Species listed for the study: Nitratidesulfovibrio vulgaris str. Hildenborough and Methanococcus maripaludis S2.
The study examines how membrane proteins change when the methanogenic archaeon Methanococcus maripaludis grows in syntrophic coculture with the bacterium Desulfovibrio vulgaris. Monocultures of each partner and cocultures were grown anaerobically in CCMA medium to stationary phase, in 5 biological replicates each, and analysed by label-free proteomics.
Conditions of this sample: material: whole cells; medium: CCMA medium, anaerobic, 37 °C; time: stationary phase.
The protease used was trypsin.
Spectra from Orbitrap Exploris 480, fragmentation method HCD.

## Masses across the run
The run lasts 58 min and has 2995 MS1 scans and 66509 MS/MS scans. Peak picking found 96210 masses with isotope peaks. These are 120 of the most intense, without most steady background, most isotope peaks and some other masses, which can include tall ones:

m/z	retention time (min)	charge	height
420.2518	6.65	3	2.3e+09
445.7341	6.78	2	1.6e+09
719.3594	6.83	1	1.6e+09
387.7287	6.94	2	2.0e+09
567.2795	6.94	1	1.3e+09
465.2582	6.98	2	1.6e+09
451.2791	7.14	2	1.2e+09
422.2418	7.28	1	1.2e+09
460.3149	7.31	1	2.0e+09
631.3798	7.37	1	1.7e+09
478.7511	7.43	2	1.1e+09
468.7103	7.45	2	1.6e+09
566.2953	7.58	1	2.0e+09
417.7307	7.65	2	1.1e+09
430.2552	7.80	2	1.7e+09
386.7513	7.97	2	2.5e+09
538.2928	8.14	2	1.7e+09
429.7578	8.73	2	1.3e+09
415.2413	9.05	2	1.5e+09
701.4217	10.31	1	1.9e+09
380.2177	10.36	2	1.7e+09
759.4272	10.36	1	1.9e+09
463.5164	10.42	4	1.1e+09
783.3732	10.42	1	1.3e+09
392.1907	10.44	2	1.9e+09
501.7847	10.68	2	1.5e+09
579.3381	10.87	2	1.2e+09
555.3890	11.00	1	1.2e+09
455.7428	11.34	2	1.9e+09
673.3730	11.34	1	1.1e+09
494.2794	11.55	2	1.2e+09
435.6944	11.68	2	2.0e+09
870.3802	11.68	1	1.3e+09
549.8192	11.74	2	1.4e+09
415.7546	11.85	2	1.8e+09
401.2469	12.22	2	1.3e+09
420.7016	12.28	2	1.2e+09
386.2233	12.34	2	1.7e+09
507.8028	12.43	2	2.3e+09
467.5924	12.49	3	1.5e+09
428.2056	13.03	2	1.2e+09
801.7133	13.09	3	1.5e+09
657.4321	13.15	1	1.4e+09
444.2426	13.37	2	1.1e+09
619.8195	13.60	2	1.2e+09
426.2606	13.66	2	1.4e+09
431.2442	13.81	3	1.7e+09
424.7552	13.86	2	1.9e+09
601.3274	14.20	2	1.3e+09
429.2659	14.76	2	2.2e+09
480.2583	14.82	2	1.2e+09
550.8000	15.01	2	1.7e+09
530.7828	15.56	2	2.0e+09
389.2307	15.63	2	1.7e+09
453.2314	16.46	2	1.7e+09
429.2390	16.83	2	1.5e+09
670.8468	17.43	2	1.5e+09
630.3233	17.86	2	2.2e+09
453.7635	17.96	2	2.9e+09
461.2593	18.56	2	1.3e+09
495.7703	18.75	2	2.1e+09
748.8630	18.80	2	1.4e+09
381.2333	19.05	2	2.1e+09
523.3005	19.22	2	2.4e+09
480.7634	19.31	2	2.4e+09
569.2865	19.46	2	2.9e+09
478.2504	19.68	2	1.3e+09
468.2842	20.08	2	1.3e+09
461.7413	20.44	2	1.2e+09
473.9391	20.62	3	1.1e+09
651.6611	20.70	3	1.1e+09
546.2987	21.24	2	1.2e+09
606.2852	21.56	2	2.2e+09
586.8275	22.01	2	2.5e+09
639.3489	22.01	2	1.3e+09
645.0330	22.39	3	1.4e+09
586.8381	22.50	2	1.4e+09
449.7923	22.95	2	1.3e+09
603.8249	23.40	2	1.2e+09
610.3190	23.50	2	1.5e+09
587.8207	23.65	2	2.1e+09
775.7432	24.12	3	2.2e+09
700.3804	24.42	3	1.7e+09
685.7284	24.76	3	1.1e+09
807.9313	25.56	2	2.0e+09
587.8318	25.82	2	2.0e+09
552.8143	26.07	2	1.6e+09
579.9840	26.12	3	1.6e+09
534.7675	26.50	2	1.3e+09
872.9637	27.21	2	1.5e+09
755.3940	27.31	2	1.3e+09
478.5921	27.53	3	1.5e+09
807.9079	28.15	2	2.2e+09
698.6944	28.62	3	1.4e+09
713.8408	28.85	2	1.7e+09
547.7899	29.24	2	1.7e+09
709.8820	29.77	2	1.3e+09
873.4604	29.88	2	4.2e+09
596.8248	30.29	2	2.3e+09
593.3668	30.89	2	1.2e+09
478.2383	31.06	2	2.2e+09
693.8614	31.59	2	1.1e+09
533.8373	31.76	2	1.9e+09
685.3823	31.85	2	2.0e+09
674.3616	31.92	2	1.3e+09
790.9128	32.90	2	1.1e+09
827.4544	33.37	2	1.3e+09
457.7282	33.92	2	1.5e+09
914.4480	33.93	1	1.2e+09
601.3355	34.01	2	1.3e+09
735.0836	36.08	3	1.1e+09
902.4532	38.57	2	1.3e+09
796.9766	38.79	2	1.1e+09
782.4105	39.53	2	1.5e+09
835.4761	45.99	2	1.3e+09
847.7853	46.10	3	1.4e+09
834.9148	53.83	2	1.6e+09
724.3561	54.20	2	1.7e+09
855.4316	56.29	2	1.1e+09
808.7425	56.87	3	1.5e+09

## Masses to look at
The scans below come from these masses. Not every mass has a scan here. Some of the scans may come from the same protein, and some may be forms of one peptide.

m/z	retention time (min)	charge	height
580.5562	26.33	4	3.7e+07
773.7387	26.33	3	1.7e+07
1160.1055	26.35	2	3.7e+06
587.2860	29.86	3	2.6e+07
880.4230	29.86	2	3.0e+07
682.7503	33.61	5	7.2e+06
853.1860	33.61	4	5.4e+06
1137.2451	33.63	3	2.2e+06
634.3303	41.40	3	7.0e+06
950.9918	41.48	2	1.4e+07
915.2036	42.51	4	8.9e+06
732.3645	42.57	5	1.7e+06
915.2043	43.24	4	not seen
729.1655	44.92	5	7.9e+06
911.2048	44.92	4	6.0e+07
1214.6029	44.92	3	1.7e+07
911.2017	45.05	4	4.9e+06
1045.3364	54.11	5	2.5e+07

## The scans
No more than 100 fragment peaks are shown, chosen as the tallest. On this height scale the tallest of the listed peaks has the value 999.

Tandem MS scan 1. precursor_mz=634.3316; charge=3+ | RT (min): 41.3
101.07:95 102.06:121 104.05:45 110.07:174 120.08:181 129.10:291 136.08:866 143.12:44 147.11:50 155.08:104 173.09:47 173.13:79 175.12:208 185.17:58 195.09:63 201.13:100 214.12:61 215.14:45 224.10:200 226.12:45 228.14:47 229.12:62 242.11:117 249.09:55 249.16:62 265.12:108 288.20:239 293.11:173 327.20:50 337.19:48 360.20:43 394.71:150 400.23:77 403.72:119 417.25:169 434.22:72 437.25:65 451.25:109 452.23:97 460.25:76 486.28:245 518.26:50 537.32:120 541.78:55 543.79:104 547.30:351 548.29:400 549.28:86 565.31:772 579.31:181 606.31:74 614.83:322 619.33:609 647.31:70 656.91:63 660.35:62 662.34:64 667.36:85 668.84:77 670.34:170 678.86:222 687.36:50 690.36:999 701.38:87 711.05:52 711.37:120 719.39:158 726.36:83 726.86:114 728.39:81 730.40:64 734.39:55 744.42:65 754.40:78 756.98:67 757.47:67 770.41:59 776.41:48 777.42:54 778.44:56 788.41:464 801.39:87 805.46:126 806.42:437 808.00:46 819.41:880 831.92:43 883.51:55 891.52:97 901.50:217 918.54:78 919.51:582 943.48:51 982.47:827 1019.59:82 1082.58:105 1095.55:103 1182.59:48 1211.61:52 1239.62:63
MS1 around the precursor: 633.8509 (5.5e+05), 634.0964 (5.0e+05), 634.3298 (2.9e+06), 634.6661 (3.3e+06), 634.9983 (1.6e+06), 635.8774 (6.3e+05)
Possible peptides:
  HGIGSLPGSLYEAAMELR (firm)
From: Glutamine synthetase, type I (glnA, Q725N2, Nitratidesulfovibrio vulgaris)
Fragment matches:
* 102.06 = immonium E
* 104.05 = immonium M
* 110.07 = immonium H
* 136.08 = immonium Y
* 155.08 = internal PG
* 173.13 = internal SL-28
* 175.12 = y1
* 195.09 = b2
* 201.13 = internal SL
* 224.10 = internal PGS-18
* 228.14 = internal GIG
* 242.11 = internal PGS
* 265.12 = internal YE-28
* 288.20 = y2
* 293.11 = internal YE
* 360.20 = b8(2+)
* 394.71 = b9-18(2+)
* 403.72 = b9(2+)
* 417.25 = y3
* 434.22 = b5-18
* 451.25 = b10-18(2+)
* 452.23 = b5
* 460.25 = b10(2+)
* 518.26 = internal PGSLY
* 537.32 = a6
* 541.78 = b11(2+)
* 547.30 = b6-18
* 548.29 = y4
* 565.31 = b6
* 606.31 = b12(2+)
* 619.33 = y5
* 647.31 = internal PGSLYE
* 668.84 = y12(2+)
* 690.36 = y6
* 701.38 = b8-18
* 719.39 = b8
* 788.41 = b9-18
* 801.39 = y7-18
* 806.42 = b9
* 819.41 = y7
* 891.52 = a10
* 901.50 = b10-18
* 919.51 = b10
* 982.47 = y8
* 1082.58 = b11
* 1182.59 = y10
* 1211.61 = b12
* 1239.62 = y11

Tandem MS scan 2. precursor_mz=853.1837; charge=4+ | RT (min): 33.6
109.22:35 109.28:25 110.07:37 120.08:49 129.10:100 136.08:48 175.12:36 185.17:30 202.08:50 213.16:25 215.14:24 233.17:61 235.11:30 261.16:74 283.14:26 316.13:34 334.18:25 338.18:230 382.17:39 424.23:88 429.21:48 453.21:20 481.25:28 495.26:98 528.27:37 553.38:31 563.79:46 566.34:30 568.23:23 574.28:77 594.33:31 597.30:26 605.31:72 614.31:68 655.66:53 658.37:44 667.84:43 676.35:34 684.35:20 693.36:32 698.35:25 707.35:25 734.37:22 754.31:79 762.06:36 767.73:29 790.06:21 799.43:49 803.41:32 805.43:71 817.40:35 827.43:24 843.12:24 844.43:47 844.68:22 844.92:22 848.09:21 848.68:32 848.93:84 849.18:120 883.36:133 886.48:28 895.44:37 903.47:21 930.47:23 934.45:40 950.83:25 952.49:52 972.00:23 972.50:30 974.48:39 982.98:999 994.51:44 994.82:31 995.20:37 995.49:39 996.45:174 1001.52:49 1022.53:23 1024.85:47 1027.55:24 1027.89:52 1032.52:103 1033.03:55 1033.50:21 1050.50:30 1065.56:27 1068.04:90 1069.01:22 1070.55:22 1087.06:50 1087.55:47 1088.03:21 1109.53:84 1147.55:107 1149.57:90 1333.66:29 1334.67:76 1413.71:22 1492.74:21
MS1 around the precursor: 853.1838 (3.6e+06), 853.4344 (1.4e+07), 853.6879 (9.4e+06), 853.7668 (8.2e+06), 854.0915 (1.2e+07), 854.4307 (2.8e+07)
Possible peptides:
  NSNLMKEILGEHTHANIVGNKLIEWDDYR (firm)
From: Glutamine synthetase, type I (glnA, Q725N2, Nitratidesulfovibrio vulgaris)
Fragment matches:
* 110.07 = immonium H
* 136.08 = immonium Y
* 175.12 = y1
* 202.08 = b2
* 316.13 = b3
* 338.18 = y2
* 429.21 = b4
* 453.21 = y3
* 568.23 = y4
* 597.30 = b16(3+)
* 676.35 = y10(2+)
* 734.37 = b13(2+)
* 754.31 = y5
* 767.73 = b21(3+)
* 805.43 = b22(3+)
* 817.40 = b7
* 827.43 = y21(3+)
* 843.12 = b23(3+)
* 848.68 = p-18(4+)
* 848.93 = p-17(4+)
* 849.18 = p-17(4+) isotope
* 883.36 = y6
* 895.44 = b16(2+)
* 903.47 = y15(2+)
* 930.47 = b8
* 950.83 = y24(3+)
* 972.00 = y16(2+)
* 972.50 = y16(2+) isotope
* 994.51 = y25(3+)
* 996.45 = y7
* 1001.52 = b18(2+)
* 1022.53 = y17(2+)
* 1024.85 = b27(3+)
* 1087.06 = b20(2+)
* 1109.53 = y8
* 1333.66 = y10-18
Apparently also in the isolation window: LFYAVPSFQNPSGITYDEPTRR, charge 3, m/z 853.44; its peaks: b2 261.16, b3 424.23, b4 495.26, b5 594.33, y5 658.37

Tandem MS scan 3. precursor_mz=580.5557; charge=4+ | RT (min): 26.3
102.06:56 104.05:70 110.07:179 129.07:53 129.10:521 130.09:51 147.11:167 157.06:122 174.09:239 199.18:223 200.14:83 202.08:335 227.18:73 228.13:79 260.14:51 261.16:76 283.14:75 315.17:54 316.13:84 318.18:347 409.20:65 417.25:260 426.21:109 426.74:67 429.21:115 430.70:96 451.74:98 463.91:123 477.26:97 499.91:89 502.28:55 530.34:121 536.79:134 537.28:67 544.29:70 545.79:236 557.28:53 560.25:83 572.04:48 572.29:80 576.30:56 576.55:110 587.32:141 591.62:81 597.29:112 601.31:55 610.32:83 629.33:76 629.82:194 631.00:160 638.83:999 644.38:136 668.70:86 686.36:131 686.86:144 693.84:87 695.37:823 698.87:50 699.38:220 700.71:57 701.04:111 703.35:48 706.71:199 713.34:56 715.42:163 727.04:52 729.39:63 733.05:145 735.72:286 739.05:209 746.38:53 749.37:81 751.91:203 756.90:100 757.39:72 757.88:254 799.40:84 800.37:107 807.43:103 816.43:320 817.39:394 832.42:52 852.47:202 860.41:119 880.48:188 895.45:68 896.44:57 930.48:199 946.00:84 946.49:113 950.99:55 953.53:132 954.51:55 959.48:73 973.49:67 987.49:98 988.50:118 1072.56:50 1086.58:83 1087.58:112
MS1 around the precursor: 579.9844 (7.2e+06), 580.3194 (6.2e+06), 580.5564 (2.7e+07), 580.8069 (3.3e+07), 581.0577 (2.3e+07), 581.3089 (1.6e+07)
Relative to scan 2, this peptide measures about 1090.51 Da lighter. The peaks in common include that scan's b2, b3, b4, b7, b8, b16(2+) and b16(3+). Shifted by that mass, divided by the ion's charge: that scan's y16(2+) to 426.74 (y8(2+) here), y17(2+) to 477.26 (y9(2+) here), y21(3+) to 463.91 (y13(3+) here), y24(3+) to 587.32 (y16(3+) here), y25(3+) to 631.00 (y17(3+) here).
Possible peptides:
  NSNLMKEILGEHTHANIVGNK (firm)
From: Glutamine synthetase, type I (glnA, Q725N2, Nitratidesulfovibrio vulgaris)
Fragment matches:
* 102.06 = immonium E
* 104.05 = immonium M
* 110.07 = immonium H
* 129.10 = y1-18
* 130.09 = y1-17
* 147.11 = y1
* 174.09 = a2
* 199.18 = internal IL-28
* 200.14 = internal NL-28
* 202.08 = b2
* 227.18 = internal IL
* 228.13 = internal NL
* 260.14 = internal MK
* 261.16 = y2
* 315.17 = internal SNL
* 316.13 = b3
* 318.18 = y3
* 409.20 = b7(2+)
* 417.25 = y4
* 426.74 = y8(2+)
* 429.21 = b4
* 463.91 = y13(3+)
* 477.26 = y9(2+)
* 502.28 = internal LMKE
* 536.79 = y10-18(2+)
* 537.28 = y10-17(2+)
* 545.79 = y10(2+)
* 560.25 = b5
* 576.30 = p-17(4+)
* 576.55 = p-17(4+) isotope
* 587.32 = y16(3+)
* 597.29 = b16(3+)
* 601.31 = y11-18(2+)
* 610.32 = y11(2+)
* 629.82 = y12-18(2+)
* 631.00 = y17(3+)
* 638.83 = y12(2+)
* 644.38 = y6
* 668.70 = y18(3+)
* 686.36 = y13-18(2+)
* 686.86 = y13-17(2+)
* 695.37 = y13(2+)
* 706.71 = y19(3+)
* 715.42 = y7
* 735.72 = y20(3+)
* 751.91 = y14(2+)
* 800.37 = b7-17
* 807.43 = y15-18(2+)
* 816.43 = y15(2+)
* 817.39 = b7
* 852.47 = y8
* 880.48 = y16(2+)
* 895.45 = b16(2+)
* 930.48 = b8
* 946.00 = y17(2+)
* 953.53 = y9
* 1072.56 = y10-18

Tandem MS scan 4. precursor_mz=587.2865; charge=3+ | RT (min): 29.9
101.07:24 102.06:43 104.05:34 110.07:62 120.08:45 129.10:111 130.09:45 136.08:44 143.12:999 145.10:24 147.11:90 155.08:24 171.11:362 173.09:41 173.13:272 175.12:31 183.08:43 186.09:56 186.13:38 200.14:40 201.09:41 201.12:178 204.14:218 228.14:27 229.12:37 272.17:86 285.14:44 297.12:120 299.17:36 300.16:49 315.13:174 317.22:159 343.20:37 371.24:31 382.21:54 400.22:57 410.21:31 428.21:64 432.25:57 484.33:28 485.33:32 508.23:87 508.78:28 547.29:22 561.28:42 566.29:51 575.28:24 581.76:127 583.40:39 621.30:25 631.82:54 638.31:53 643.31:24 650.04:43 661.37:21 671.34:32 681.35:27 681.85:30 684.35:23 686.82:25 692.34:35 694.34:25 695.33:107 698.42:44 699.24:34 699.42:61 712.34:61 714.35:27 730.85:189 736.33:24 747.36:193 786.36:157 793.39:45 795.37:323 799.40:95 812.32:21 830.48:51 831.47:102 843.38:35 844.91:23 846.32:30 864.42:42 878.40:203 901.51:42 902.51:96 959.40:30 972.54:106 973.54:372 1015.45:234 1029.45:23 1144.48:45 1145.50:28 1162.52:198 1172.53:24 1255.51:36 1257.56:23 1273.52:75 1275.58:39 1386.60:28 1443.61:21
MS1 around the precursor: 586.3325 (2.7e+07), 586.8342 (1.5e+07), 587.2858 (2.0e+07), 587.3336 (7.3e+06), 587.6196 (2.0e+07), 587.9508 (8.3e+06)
Possible peptides:
  AVEANIFHMGEEDLGK (firm)
From: Glutamine synthetase, type I (glnA, Q725N2, Nitratidesulfovibrio vulgaris)
Fragment matches:
* 102.06 = immonium E
* 104.05 = immonium M
* 110.07 = immonium H
* 120.08 = immonium F
* 129.10 = y1-18
* 130.09 = y1-17
* 143.12 = a2
* 147.11 = y1
* 171.11 = b2
* 173.09 = internal EA-28
* 183.08 = internal EA-18
* 186.09 = internal AN
* 186.13 = y2-18
* 200.14 = internal NI-28
* 201.09 = internal EA
* 204.14 = y2
* 228.14 = internal NI
* 229.12 = internal VE
* 285.14 = internal FH
* 297.12 = internal EAN-18
* 299.17 = internal ANI
* 300.16 = b3
* 315.13 = internal EAN
* 317.22 = y3
* 428.21 = internal EANI
* 432.25 = y4
* 508.23 = y9(2+)
* 581.76 = y10(2+)
* 638.31 = y11(2+)
* 686.82 = y12-17(2+)
* 695.33 = y12(2+)
* 730.85 = y13(2+)
* 747.36 = y7
* 786.36 = y14-18(2+)
* 795.37 = y14(2+)
* 844.91 = y15(2+)
* 878.40 = y8
* 1015.45 = y9
* 1145.50 = y10-17
* 1162.52 = y10
Apparently also in the isolation window: TVAAMDVLVPR, charge 2, m/z 586.33; its peaks: y1 175.12, b2 201.12, b4 343.20, y3 371.24, y4 484.33, y5 583.40, y6 698.42

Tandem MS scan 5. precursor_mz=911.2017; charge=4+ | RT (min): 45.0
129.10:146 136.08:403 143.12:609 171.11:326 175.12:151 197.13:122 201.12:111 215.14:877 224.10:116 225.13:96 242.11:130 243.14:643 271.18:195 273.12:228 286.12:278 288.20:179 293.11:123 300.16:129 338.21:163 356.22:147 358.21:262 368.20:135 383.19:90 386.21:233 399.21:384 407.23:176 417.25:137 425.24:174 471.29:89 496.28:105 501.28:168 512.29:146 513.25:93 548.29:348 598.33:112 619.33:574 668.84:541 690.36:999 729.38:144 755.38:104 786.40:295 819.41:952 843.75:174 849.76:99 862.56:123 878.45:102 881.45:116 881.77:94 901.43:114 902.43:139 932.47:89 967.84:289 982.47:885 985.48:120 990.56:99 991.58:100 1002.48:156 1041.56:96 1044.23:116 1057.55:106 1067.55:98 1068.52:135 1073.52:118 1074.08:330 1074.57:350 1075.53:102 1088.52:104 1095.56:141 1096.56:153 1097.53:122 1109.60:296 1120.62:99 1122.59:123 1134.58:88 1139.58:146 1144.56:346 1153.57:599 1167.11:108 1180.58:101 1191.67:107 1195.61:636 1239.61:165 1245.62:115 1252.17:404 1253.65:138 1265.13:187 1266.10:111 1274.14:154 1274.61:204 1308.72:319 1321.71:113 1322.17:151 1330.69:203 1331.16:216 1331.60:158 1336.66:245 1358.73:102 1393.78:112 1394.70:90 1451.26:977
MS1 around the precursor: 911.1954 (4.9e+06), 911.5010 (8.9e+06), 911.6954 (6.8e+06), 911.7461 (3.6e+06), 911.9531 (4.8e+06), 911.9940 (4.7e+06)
Against scan 1, this peptide measures about 1740.80 Da heavier. Shared peaks include that scan's y3, y4, y5, y6, y7, y8, y11 and y12(2+).
Possible peptides:
  AVEANIFHMGEEDLGKHGIGSLPGSLYEAAMELR (good)
From: Glutamine synthetase, type I (glnA, Q725N2, Nitratidesulfovibrio vulgaris)
Fragment matches:
* 136.08 = immonium Y
* 143.12 = a2
* 171.11 = b2
* 175.12 = y1
* 224.10 = internal PGS-18
* 242.11 = internal PGS
* 271.18 = y2-17
* 288.20 = y2
* 300.16 = b3
* 417.25 = y3
* 548.29 = y4
* 598.33 = b6
* 619.33 = y5
* 668.84 = y12(2+)
* 690.36 = y6
* 819.41 = y7
* 849.76 = b25(3+)
* 982.47 = y8
* 1088.52 = b21-17(2+)
* 1095.56 = y9
* 1096.56 = y9 isotope
* 1144.56 = b22-18(2+)
* 1153.57 = b22(2+)
* 1239.61 = y11
* 1265.13 = b25-18(2+)
* 1336.66 = y12
Apparently also in the isolation window: NMITGAAQMDGAIIVVAATDGPMPQTR, charge 3, m/z 910.45; its peaks: y4 501.28, y6 729.38, y7 786.40, y8 901.43, y10 1073.52

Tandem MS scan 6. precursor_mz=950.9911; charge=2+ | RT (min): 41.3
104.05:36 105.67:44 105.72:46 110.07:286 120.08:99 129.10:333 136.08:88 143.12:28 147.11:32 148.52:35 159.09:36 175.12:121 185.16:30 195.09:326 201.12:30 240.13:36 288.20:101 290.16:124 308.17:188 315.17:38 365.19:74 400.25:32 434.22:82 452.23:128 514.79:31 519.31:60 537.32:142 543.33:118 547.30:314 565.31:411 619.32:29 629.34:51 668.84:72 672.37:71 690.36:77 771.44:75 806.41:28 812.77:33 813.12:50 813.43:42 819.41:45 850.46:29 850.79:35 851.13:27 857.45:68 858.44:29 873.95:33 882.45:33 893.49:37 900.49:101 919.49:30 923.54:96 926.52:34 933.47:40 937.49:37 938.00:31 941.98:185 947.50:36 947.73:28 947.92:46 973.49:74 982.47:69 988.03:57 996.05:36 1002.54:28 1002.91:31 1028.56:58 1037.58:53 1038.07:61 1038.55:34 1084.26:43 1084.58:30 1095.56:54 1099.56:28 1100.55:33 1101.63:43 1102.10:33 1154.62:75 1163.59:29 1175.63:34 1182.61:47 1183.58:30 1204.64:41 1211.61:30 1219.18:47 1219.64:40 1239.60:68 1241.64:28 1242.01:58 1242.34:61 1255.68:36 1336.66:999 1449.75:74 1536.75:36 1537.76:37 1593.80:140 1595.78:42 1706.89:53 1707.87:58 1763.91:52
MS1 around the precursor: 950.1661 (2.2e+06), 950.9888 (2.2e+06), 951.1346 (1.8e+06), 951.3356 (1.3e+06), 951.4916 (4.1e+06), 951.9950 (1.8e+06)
Same neutral mass as scan 1, at another charge and at about the same time. Shared peaks include scan 1's y1, y2, y5, y6, y7, y8, y11 and y12(2+).
Possible peptides:
  HGIGSLPGSLYEAAMELR (firm)
From: Glutamine synthetase, type I (glnA, Q725N2, Nitratidesulfovibrio vulgaris)
Fragment matches:
* 104.05 = immonium M
* 110.07 = immonium H
* 136.08 = immonium Y
* 175.12 = y1
* 195.09 = b2
* 201.12 = internal SL
* 288.20 = y2
* 290.16 = b3-18
* 308.17 = b3
* 315.17 = internal GIGS
* 365.19 = b4
* 434.22 = b5-18
* 452.23 = b5
* 537.32 = a6
* 547.30 = b6-18
* 565.31 = b6
* 619.32 = y5
* 668.84 = y12(2+)
* 690.36 = y6
* 806.41 = b9
* 819.41 = y7
* 873.95 = y17-17(2+)
* 882.45 = y17(2+)
* 919.49 = b10
* 941.98 = p-18(2+)
* 982.47 = y8
* 1095.56 = y9
* 1211.61 = b12
* 1239.60 = y11
* 1336.66 = y12
* 1449.75 = y13
* 1536.75 = y14
* 1537.76 = y14 isotope
* 1593.80 = y15
* 1595.78 = b16-18
* 1706.89 = y16
* 1763.91 = y17

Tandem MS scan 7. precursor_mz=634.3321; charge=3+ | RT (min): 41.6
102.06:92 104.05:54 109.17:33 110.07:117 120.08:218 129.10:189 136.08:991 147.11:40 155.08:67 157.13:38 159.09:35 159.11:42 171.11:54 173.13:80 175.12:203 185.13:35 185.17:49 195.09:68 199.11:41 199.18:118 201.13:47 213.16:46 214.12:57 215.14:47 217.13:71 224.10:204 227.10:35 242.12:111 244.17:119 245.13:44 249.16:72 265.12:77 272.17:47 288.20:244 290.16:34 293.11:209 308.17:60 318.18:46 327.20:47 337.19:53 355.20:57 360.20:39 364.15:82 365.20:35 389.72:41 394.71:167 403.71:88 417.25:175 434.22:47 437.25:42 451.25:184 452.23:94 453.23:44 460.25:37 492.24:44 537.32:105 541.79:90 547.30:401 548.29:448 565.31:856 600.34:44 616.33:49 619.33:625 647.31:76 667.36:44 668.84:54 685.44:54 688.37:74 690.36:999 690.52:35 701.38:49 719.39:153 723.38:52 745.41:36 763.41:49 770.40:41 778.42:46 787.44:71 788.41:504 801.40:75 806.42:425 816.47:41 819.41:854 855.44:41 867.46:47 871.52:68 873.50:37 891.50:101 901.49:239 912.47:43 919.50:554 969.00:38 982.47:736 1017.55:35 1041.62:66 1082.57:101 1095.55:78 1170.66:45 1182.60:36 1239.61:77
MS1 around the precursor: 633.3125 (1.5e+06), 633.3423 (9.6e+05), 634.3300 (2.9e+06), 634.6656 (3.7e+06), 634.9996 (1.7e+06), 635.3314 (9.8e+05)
Same precursor as scan 1 and at about the same time. The peaks in common include that scan's y4, y5, y6, y7, y8, y10, y11 and y12(2+).
Possible peptides:
  HGIGSLPGSLYEAAMELR (firm)
From: Glutamine synthetase, type I (glnA, Q725N2, Nitratidesulfovibrio vulgaris)
Fragment matches:
* 102.06 = immonium E
* 104.05 = immonium M
* 110.07 = immonium H
* 136.08 = immonium Y
* 155.08 = internal PG
* 171.11 = internal GI
* 173.13 = internal SL-28
* 175.12 = y1
* 195.09 = b2
* 201.13 = internal SL
* 224.10 = internal PGS-18
* 242.12 = internal PGS
* 265.12 = internal YE-28
* 288.20 = y2
* 290.16 = b3-18
* 293.11 = internal YE
* 308.17 = b3
* 355.20 = internal GSLP
* 360.20 = b8(2+)
* 364.15 = internal YEA
* 365.20 = b4
* 394.71 = b9-18(2+)
* 403.71 = b9(2+)
* 417.25 = y3
* 434.22 = b5-18
* 451.25 = b10-18(2+)
* 452.23 = b5
* 460.25 = b10(2+)
* 537.32 = a6
* 541.79 = b11(2+)
* 547.30 = b6-18
* 548.29 = y4
* 565.31 = b6
* 619.33 = y5
* 647.31 = internal PGSLYE
* 668.84 = y12(2+)
* 690.36 = y6
* 701.38 = b8-18
* 719.39 = b8
* 778.42 = a9
* 788.41 = b9-18
* 801.40 = y7-18
* 806.42 = b9
* 819.41 = y7
* 891.50 = a10
* 901.49 = b10-18
* 919.50 = b10
* 982.47 = y8
* 1082.57 = b11
* 1095.55 = y9
* 1182.60 = y10
* 1239.61 = y11

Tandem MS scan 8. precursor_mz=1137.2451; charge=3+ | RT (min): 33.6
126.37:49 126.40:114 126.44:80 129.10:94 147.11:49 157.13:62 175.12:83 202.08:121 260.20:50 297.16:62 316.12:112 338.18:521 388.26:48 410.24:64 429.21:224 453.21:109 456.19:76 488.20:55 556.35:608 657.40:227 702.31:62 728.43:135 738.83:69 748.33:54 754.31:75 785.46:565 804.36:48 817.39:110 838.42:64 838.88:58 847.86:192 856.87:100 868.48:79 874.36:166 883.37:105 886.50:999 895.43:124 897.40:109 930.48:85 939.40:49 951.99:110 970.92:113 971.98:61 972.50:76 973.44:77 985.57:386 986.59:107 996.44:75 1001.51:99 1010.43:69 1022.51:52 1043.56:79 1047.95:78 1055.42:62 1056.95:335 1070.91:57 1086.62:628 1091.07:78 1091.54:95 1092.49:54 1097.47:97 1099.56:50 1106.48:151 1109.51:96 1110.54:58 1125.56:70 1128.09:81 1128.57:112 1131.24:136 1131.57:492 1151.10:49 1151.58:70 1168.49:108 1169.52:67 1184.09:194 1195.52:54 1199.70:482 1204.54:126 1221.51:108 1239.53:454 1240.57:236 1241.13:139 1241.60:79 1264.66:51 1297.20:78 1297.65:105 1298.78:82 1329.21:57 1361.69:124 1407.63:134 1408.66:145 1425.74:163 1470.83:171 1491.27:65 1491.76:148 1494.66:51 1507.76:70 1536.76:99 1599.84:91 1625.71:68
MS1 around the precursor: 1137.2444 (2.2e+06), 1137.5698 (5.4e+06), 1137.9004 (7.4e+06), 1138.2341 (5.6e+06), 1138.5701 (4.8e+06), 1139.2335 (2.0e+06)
Same neutral mass as scan 2, at another charge and at about the same time. Recurring here: scan 2's y2, y3, y5, y6, y7, y8, y16(2+) and y17(2+).
Possible peptides:
  NSNLMKEILGEHTHANIVGNKLIEWDDYR (firm)
From: Glutamine synthetase, type I (glnA, Q725N2, Nitratidesulfovibrio vulgaris)
Fragment matches:
* 175.12 = y1
* 202.08 = b2
* 316.12 = b3
* 338.18 = y2
* 429.21 = b4
* 453.21 = y3
* 754.31 = y5
* 817.39 = b7
* 838.42 = b15(2+)
* 883.37 = y6
* 895.43 = b16(2+)
* 930.48 = b8
* 951.99 = b17(2+)
* 971.98 = y16(2+)
* 996.44 = y7
* 1001.51 = b18(2+)
* 1022.51 = y17(2+)
* 1043.56 = b9
* 1092.49 = y8-17
* 1109.51 = y8
* 1131.24 = p-18(3+)
* 1131.57 = p-17(3+)
* 1151.10 = b21(2+)
* 1184.09 = y20(2+)
* 1361.69 = y23(2+)
* 1408.66 = y11
* 1425.74 = y24(2+)
* 1491.27 = y25(2+)
* 1491.76 = y25(2+) isotope
* 1507.76 = y12
* 1536.76 = b27(2+)

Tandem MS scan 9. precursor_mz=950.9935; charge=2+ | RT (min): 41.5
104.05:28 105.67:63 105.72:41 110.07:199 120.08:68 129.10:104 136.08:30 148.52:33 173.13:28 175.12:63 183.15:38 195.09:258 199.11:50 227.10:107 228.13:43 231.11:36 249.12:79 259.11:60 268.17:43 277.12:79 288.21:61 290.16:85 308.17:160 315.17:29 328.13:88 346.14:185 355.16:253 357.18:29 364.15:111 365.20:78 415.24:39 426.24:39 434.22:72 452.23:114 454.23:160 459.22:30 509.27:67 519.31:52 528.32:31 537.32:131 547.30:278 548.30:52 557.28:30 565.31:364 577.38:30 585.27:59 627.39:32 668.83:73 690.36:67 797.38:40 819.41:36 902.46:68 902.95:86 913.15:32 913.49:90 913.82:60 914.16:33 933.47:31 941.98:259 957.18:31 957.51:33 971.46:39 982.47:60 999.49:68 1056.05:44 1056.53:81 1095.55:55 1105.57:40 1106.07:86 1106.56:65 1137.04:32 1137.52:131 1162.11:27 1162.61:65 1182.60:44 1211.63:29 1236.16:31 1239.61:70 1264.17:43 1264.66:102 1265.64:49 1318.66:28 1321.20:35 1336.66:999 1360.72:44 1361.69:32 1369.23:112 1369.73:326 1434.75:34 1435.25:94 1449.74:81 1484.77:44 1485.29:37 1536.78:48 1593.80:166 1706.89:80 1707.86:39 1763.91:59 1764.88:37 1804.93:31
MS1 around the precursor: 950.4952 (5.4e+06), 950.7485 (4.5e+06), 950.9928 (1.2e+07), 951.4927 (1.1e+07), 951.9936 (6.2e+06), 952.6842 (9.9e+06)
Same neutral mass as scan 1, at another charge and at about the same time. Shared peaks include scan 1's b6, y1, y2, y6, y7, y8, y11 and y12(2+).
Possible peptides:
  HGIGSLPGSLYEAAMELR (firm)
From: Glutamine synthetase, type I (glnA, Q725N2, Nitratidesulfovibrio vulgaris)
Fragment matches:
* 104.05 = immonium M
* 110.07 = immonium H
* 136.08 = immonium Y
* 175.12 = y1
* 195.09 = b2
* 228.13 = internal GIG
* 268.17 = internal LPG
* 288.21 = y2
* 290.16 = b3-18
* 308.17 = b3
* 315.17 = internal GIGS
* 346.14 = internal YEA-18
* 364.15 = internal YEA
* 365.20 = b4
* 434.22 = b5-18
* 452.23 = b5
* 537.32 = a6
* 547.30 = b6-18
* 565.31 = b6
* 668.83 = y12(2+)
* 690.36 = y6
* 819.41 = y7
* 941.98 = p-18(2+)
* 982.47 = y8
* 1095.55 = y9
* 1239.61 = y11
* 1318.66 = y12-18
* 1336.66 = y12
* 1449.74 = y13
* 1536.78 = y14
* 1593.80 = y15
* 1706.89 = y16
* 1763.91 = y17

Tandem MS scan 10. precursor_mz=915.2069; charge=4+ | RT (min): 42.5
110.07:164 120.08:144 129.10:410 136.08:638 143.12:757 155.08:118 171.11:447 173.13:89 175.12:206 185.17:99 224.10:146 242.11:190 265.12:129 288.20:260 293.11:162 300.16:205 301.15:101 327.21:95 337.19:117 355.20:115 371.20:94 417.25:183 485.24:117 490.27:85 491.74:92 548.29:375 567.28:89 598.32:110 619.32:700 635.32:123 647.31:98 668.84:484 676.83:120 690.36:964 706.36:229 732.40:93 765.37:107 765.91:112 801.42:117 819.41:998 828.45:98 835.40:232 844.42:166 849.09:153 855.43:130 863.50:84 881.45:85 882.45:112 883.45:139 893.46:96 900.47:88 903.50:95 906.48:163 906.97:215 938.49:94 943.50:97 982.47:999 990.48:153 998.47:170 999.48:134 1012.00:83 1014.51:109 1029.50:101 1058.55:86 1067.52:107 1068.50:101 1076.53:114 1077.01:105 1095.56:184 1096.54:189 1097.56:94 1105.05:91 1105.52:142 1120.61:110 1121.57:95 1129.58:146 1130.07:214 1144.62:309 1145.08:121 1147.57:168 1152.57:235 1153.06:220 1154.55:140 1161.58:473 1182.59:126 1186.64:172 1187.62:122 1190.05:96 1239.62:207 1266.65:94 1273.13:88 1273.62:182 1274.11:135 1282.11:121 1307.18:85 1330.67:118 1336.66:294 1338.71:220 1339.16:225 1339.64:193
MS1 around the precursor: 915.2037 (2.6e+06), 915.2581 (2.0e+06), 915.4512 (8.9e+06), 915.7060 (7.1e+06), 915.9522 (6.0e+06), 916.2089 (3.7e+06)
Against scan 5, this peptide measures about 16.02 Da heavier. The peaks in common include scan 5's y5, y6, y7, y8, y9, y11, y12 and y12(2+). Moved by the same mass, divided by the ion's charge: scan 5's b22(2+) to 1161.58.
Possible peptides:
  AVEANIFHM(ox)GEEDLGKHGIGSLPGSLYEAAMELR (firm)
From: Glutamine synthetase, type I (glnA, Q725N2, Nitratidesulfovibrio vulgaris)
Fragment matches:
* 110.07 = immonium H
* 120.08 = immonium F
* 136.08 = immonium Y
* 143.12 = a2
* 155.08 = internal PG
* 171.11 = b2
* 175.12 = y1
* 224.10 = internal PGS-18
* 242.11 = internal PGS
* 265.12 = internal YE-28
* 288.20 = y2
* 293.11 = internal YE
* 300.16 = b3
* 355.20 = internal GSLP
* 371.20 = b4
* 417.25 = y3
* 485.24 = b5
* 491.74 = y8(2+)
* 548.29 = y4
* 598.32 = b6
* 619.32 = y5
* 668.84 = y12(2+)
* 690.36 = y6
* 819.41 = y7
* 882.45 = b8
* 982.47 = y8
* 1029.50 = b9
* 1068.50 = b10-18
* 1095.56 = y9
* 1096.54 = y30(3+)
* 1152.57 = b22-18(2+)
* 1153.06 = b22-17(2+)
* 1161.58 = b22(2+)
* 1182.59 = y10
* 1239.62 = y11
* 1273.62 = b25-17(2+)
* 1282.11 = b25(2+)
* 1336.66 = y12

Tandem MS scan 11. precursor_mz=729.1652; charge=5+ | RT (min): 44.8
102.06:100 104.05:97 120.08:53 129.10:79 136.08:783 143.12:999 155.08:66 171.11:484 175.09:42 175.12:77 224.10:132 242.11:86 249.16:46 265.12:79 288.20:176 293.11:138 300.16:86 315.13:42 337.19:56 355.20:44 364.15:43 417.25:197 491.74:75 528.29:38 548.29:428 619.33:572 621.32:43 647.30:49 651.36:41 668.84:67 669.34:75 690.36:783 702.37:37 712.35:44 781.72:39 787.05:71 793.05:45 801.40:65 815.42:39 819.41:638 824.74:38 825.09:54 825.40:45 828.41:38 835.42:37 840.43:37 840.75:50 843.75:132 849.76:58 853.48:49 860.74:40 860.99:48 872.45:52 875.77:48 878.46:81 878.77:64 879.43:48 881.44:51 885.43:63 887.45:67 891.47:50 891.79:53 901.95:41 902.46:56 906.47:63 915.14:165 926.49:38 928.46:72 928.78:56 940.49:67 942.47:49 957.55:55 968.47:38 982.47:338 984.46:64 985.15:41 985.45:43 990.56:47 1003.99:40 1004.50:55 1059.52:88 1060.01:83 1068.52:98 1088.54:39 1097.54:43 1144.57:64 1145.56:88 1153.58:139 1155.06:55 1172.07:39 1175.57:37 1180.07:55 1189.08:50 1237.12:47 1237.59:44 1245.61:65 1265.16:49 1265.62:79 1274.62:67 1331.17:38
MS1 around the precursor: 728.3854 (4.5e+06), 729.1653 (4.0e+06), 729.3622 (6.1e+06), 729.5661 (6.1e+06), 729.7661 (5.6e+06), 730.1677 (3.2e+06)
Same neutral mass as scan 5, in a different charge state and at about the same time. The peaks in common include that scan's y2, y3, y4, y5, y6, y7, y8 and y12(2+).
Possible peptides:
  AVEANIFHMGEEDLGKHGIGSLPGSLYEAAMELR (good)
From: Glutamine synthetase, type I (glnA, Q725N2, Nitratidesulfovibrio vulgaris)
Fragment matches:
* 102.06 = immonium E
* 104.05 = immonium M
* 120.08 = immonium F
* 136.08 = immonium Y
* 143.12 = a2
* 155.08 = internal PG
* 171.11 = b2
* 175.12 = y1
* 224.10 = internal PGS-18
* 242.11 = internal PGS
* 265.12 = internal YE-28
* 288.20 = y2
* 293.11 = internal YE
* 300.16 = b3
* 315.13 = internal EAN
* 355.20 = internal GSLP
* 364.15 = internal YEA
* 417.25 = y3
* 491.74 = y8(2+)
* 548.29 = y4
* 619.33 = y5
* 647.30 = internal PGSLYE
* 668.84 = y12(2+)
* 669.34 = y31(5+)
* 690.36 = y6
* 801.40 = y7-18
* 819.41 = y7
* 849.76 = b25(3+)
* 887.45 = b26(3+)
* 942.47 = y18-17(2+)
* 982.47 = y8
* 1144.57 = b22-18(2+)
* 1153.58 = b22(2+)
* 1265.62 = b25-17(2+)

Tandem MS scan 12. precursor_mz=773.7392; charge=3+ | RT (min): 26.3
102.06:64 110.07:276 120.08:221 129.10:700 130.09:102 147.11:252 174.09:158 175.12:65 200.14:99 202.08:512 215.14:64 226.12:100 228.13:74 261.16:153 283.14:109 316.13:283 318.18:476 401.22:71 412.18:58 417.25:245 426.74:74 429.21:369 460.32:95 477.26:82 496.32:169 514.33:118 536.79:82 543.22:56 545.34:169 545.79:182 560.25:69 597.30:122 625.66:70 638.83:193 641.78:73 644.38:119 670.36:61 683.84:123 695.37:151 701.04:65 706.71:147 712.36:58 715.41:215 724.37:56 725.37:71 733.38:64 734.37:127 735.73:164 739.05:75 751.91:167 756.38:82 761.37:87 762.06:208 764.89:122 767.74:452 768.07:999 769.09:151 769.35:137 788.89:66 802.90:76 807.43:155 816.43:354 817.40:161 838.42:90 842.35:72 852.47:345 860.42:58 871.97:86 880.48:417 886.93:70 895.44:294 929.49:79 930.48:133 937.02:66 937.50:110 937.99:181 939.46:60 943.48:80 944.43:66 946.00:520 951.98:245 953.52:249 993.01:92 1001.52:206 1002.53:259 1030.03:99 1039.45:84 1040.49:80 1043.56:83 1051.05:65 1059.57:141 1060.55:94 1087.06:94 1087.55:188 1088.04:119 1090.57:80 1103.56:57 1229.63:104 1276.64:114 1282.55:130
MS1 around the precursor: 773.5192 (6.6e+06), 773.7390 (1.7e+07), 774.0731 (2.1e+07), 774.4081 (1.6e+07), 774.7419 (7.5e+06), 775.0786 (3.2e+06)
The same neutral mass as scan 3, in a different charge state and at about the same time. Recurring here: that scan's y12(2+), y13(2+), y14(2+), y15(2+), y16(2+), y17(2+), y19(3+) and y20(3+).
Possible peptides:
  NSNLMKEILGEHTHANIVGNK (firm)
From: Glutamine synthetase, type I (glnA, Q725N2, Nitratidesulfovibrio vulgaris)
Fragment matches:
* 102.06 = immonium E
* 110.07 = immonium H
* 129.10 = y1-18
* 130.09 = y1-17
* 147.11 = y1
* 174.09 = a2
* 200.14 = internal NL-28
* 202.08 = b2
* 228.13 = internal NL
* 261.16 = y2
* 316.13 = b3
* 318.18 = y3
* 401.22 = a4
* 412.18 = b4-17
* 417.25 = y4
* 426.74 = y8(2+)
* 429.21 = b4
* 477.26 = y9(2+)
* 536.79 = y10-18(2+)
* 545.79 = y10(2+)
* 560.25 = b5
* 638.83 = y12(2+)
* 644.38 = y6
* 683.84 = b12(2+)
* 695.37 = y13(2+)
* 706.71 = y19(3+)
* 715.41 = y7
* 725.37 = b13-18(2+)
* 734.37 = b13(2+)
* 735.73 = y20(3+)
* 751.91 = y14(2+)
* 767.74 = p-18(3+)
* 768.07 = p-17(3+)
* 802.90 = b14(2+)
* 807.43 = y15-18(2+)
* 816.43 = y15(2+)
* 838.42 = b15(2+)
* 852.47 = y8
* 871.97 = y16-17(2+)
* 880.48 = y16(2+)
* 886.93 = b16-17(2+)
* 895.44 = b16(2+)
* 930.48 = b8
* 937.50 = y17-17(2+)
* 946.00 = y17(2+)
* 951.98 = b17(2+)
* 953.52 = y9
* 993.01 = b18-17(2+)
* 1001.52 = b18(2+)
* 1002.53 = y18(2+)
* 1030.03 = b19(2+)
* 1043.56 = b9
* 1051.05 = y19-17(2+)
* 1059.57 = y19(2+)
* 1229.63 = b11
* 1276.64 = y12

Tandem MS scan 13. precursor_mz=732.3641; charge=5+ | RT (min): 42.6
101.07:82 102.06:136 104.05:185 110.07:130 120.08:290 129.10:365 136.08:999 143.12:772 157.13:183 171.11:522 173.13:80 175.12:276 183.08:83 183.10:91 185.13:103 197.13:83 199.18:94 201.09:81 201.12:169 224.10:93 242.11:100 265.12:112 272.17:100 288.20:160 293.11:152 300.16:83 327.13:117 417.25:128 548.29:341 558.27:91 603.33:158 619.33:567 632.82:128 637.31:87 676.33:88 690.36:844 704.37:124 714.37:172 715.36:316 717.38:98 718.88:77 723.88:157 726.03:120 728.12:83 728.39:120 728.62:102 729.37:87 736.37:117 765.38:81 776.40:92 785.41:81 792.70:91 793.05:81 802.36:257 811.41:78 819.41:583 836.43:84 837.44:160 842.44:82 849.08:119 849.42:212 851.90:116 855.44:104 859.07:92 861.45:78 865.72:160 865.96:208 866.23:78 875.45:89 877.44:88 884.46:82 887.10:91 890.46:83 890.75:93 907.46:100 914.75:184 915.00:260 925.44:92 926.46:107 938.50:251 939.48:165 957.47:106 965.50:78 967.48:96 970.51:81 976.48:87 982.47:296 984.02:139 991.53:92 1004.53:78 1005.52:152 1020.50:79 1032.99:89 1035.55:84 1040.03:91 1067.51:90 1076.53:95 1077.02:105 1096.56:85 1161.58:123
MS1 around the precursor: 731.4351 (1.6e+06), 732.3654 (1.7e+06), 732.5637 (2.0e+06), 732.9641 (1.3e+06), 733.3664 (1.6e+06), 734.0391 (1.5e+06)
The same neutral mass as scan 10, at another charge and at about the same time. The peaks in common include that scan's y1, y2, y3, y4, y5, y6, y7 and y8.
Possible peptides:
  AVEANIFHM(ox)GEEDLGKHGIGSLPGSLYEAAMELR (good)
From: Glutamine synthetase, type I (glnA, Q725N2, Nitratidesulfovibrio vulgaris)
Fragment matches:
* 102.06 = immonium E
* 104.05 = immonium M
* 110.07 = immonium H
* 120.08 = immonium F
* 136.08 = immonium Y
* 143.12 = a2
* 171.11 = b2
* 173.13 = internal SL-28
* 175.12 = y1
* 201.09 = internal EA
* 201.12 = internal SL
* 224.10 = internal PGS-18
* 242.11 = internal PGS
* 265.12 = internal YE-28
* 288.20 = y2
* 293.11 = internal YE
* 300.16 = b3
* 417.25 = y3
* 548.29 = y4
* 619.33 = y5
* 690.36 = y6
* 819.41 = y7
* 982.47 = y8
* 1032.99 = b19(2+)
* 1161.58 = b22(2+)

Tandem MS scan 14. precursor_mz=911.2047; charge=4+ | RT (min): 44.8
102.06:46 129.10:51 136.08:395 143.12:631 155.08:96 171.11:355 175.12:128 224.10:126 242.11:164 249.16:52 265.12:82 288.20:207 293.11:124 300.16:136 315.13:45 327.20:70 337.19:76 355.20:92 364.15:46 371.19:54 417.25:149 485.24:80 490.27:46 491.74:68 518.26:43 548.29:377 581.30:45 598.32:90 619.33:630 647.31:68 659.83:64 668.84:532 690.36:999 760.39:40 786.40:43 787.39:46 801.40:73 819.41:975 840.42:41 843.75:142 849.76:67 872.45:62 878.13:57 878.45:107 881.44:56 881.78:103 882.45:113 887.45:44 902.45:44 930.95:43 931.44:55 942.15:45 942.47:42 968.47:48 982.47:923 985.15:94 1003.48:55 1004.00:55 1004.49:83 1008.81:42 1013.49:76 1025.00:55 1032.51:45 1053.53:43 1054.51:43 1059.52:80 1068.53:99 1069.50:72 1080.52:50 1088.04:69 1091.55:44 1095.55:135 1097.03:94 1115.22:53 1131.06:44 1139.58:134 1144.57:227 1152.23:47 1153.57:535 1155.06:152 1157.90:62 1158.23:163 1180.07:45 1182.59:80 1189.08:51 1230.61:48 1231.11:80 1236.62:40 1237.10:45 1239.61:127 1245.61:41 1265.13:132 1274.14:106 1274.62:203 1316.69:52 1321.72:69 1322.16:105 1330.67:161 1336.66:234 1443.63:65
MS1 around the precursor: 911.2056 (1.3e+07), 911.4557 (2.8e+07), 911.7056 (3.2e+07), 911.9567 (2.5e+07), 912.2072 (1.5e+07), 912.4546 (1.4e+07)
Same neutral mass as scan 11, at another charge and at about the same time. The peaks in common include scan 11's y3, y4, y5, y6, y7, y8, y8(2+) and y12(2+).
Possible peptides:
  AVEANIFHMGEEDLGKHGIGSLPGSLYEAAMELR (firm)
From: Glutamine synthetase, type I (glnA, Q725N2, Nitratidesulfovibrio vulgaris)
Fragment matches:
* 102.06 = immonium E
* 136.08 = immonium Y
* 143.12 = a2
* 155.08 = internal PG
* 171.11 = b2
* 175.12 = y1
* 224.10 = internal PGS-18
* 242.11 = internal PGS
* 265.12 = internal YE-28
* 288.20 = y2
* 293.11 = internal YE
* 300.16 = b3
* 315.13 = internal EAN
* 355.20 = internal GSLP
* 364.15 = internal YEA
* 371.19 = b4
* 417.25 = y3
* 485.24 = b5
* 491.74 = y8(2+)
* 518.26 = internal PGSLY
* 548.29 = y4
* 581.30 = b6-17
* 598.32 = b6
* 619.33 = y5
* 647.31 = internal PGSLYE
* 659.83 = y12-18(2+)
* 668.84 = y12(2+)
* 690.36 = y6
* 760.39 = y14-17(2+)
* 801.40 = y7-18
* 819.41 = y7
* 849.76 = b25(3+)
* 882.45 = b8
* 887.45 = b26(3+)
* 931.44 = b17-17(2+)
* 942.47 = y18-17(2+)
* 982.47 = y8
* 1013.49 = b9
* 1025.00 = b19(2+)
* 1095.55 = y9
* 1097.03 = b21(2+)
* 1144.57 = b22-18(2+)
* 1153.57 = b22(2+)
* 1157.90 = y32(3+)
* 1158.23 = y32(3+) isotope
* 1182.59 = y10
* 1230.61 = b24(2+)
* 1231.11 = b24(2+) isotope
* 1239.61 = y11
* 1265.13 = b25-18(2+)
* 1322.16 = b26-17(2+)
* 1330.67 = b26(2+)
* 1336.66 = y12
* 1443.63 = b13

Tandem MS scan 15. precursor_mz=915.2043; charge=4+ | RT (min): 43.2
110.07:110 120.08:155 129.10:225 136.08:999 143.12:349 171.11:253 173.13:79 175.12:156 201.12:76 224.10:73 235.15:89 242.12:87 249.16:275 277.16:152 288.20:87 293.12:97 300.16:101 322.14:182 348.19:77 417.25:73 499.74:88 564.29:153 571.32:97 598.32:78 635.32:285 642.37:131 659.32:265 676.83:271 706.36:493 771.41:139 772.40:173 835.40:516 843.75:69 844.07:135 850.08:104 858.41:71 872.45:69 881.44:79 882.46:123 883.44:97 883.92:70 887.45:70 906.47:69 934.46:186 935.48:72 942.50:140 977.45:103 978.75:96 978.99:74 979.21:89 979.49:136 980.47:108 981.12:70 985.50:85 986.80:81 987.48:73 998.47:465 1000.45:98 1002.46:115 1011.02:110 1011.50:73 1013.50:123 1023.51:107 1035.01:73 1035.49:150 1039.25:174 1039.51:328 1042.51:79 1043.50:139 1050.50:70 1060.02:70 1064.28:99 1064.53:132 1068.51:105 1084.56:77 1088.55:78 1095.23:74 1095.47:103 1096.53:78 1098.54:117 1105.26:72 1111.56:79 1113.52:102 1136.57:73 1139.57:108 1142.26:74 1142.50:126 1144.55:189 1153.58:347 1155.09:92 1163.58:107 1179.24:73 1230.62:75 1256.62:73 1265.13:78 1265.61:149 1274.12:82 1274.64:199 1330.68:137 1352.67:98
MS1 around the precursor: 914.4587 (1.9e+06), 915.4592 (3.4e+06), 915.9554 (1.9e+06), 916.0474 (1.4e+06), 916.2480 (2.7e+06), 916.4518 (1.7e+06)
The same neutral mass as scan 13, at another charge. A modification may sit on another residue here, which would move the fragments between the two sites. Recurring here: scan 13's b2, b3, y1, y2 and y3.
Possible peptides:
  AVEANIFHMGEEDLGKHGIGSLPGSLYEAAM(ox)ELR (firm)
From: Glutamine synthetase, type I (glnA, Q725N2, Nitratidesulfovibrio vulgaris)
Fragment matches:
* 110.07 = immonium H
* 120.08 = immonium F
* 136.08 = immonium Y
* 143.12 = a2
* 171.11 = b2
* 173.13 = internal SL-28
* 175.12 = y1
* 201.12 = internal SL
* 224.10 = internal PGS-18
* 242.12 = internal PGS
* 249.16 = internal LY-28
* 277.16 = internal LY
* 288.20 = y2
* 293.12 = internal YE
* 300.16 = b3
* 417.25 = y3
* 499.74 = y8(2+)
* 564.29 = y4
* 571.32 = y5-64
* 598.32 = b6
* 635.32 = y5
* 642.37 = y6-64
* 676.83 = y12(2+)
* 706.36 = y6
* 771.41 = y7-64
* 835.40 = y7
* 881.44 = y17-18(2+)
* 882.46 = b8
* 887.45 = b26(3+)
* 980.47 = y8-18
* 985.50 = a9
* 998.47 = y8
* 1013.50 = b9
* 1096.53 = y30(3+)
* 1111.56 = y9
* 1144.55 = b22-18(2+)
* 1153.58 = b22(2+)
* 1230.62 = b24(2+)
* 1265.13 = b25-18(2+)
* 1265.61 = b25-17(2+)
* 1274.12 = b25(2+)
* 1330.68 = b26(2+)
* 1352.67 = y12

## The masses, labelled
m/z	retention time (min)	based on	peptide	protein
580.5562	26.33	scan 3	NSNLMKEILGEHTHANIVGNK	glnA
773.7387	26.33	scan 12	NSNLMKEILGEHTHANIVGNK	glnA
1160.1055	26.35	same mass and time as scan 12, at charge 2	NSNLMKEILGEHTHANIVGNK	glnA
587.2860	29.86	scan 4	AVEANIFHMGEEDLGK	glnA
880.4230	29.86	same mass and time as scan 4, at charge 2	AVEANIFHMGEEDLGK	glnA
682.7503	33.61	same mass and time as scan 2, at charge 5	NSNLMKEILGEHTHANIVGNKLIEWDDYR	glnA
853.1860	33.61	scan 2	NSNLMKEILGEHTHANIVGNKLIEWDDYR	glnA
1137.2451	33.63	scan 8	NSNLMKEILGEHTHANIVGNKLIEWDDYR	glnA
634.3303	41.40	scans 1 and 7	HGIGSLPGSLYEAAMELR	glnA
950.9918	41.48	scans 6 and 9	HGIGSLPGSLYEAAMELR	glnA
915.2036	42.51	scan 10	AVEANIFHM(ox)GEEDLGKHGIGSLPGSLYEAAMELR	glnA
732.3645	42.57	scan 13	AVEANIFHM(ox)GEEDLGKHGIGSLPGSLYEAAMELR	glnA
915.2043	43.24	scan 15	AVEANIFHMGEEDLGKHGIGSLPGSLYEAAM(ox)ELR	glnA
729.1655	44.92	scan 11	AVEANIFHMGEEDLGKHGIGSLPGSLYEAAMELR	glnA
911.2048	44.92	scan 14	AVEANIFHMGEEDLGKHGIGSLPGSLYEAAMELR	glnA
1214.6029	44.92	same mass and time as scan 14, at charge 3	AVEANIFHMGEEDLGKHGIGSLPGSLYEAAMELR	glnA
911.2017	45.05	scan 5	AVEANIFHMGEEDLGKHGIGSLPGSLYEAAMELR	glnA
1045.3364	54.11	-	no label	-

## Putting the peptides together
- Scans 1, 2, 3, 4, 5, 6, 7, 8, 9, 10, 11, 12, 13, 14 and 15: 5 peptides of Glutamine synthetase, type I (glnA, Q725N2, Nitratidesulfovibrio vulgaris). These scans cover residues 370-432 of its 447 residues.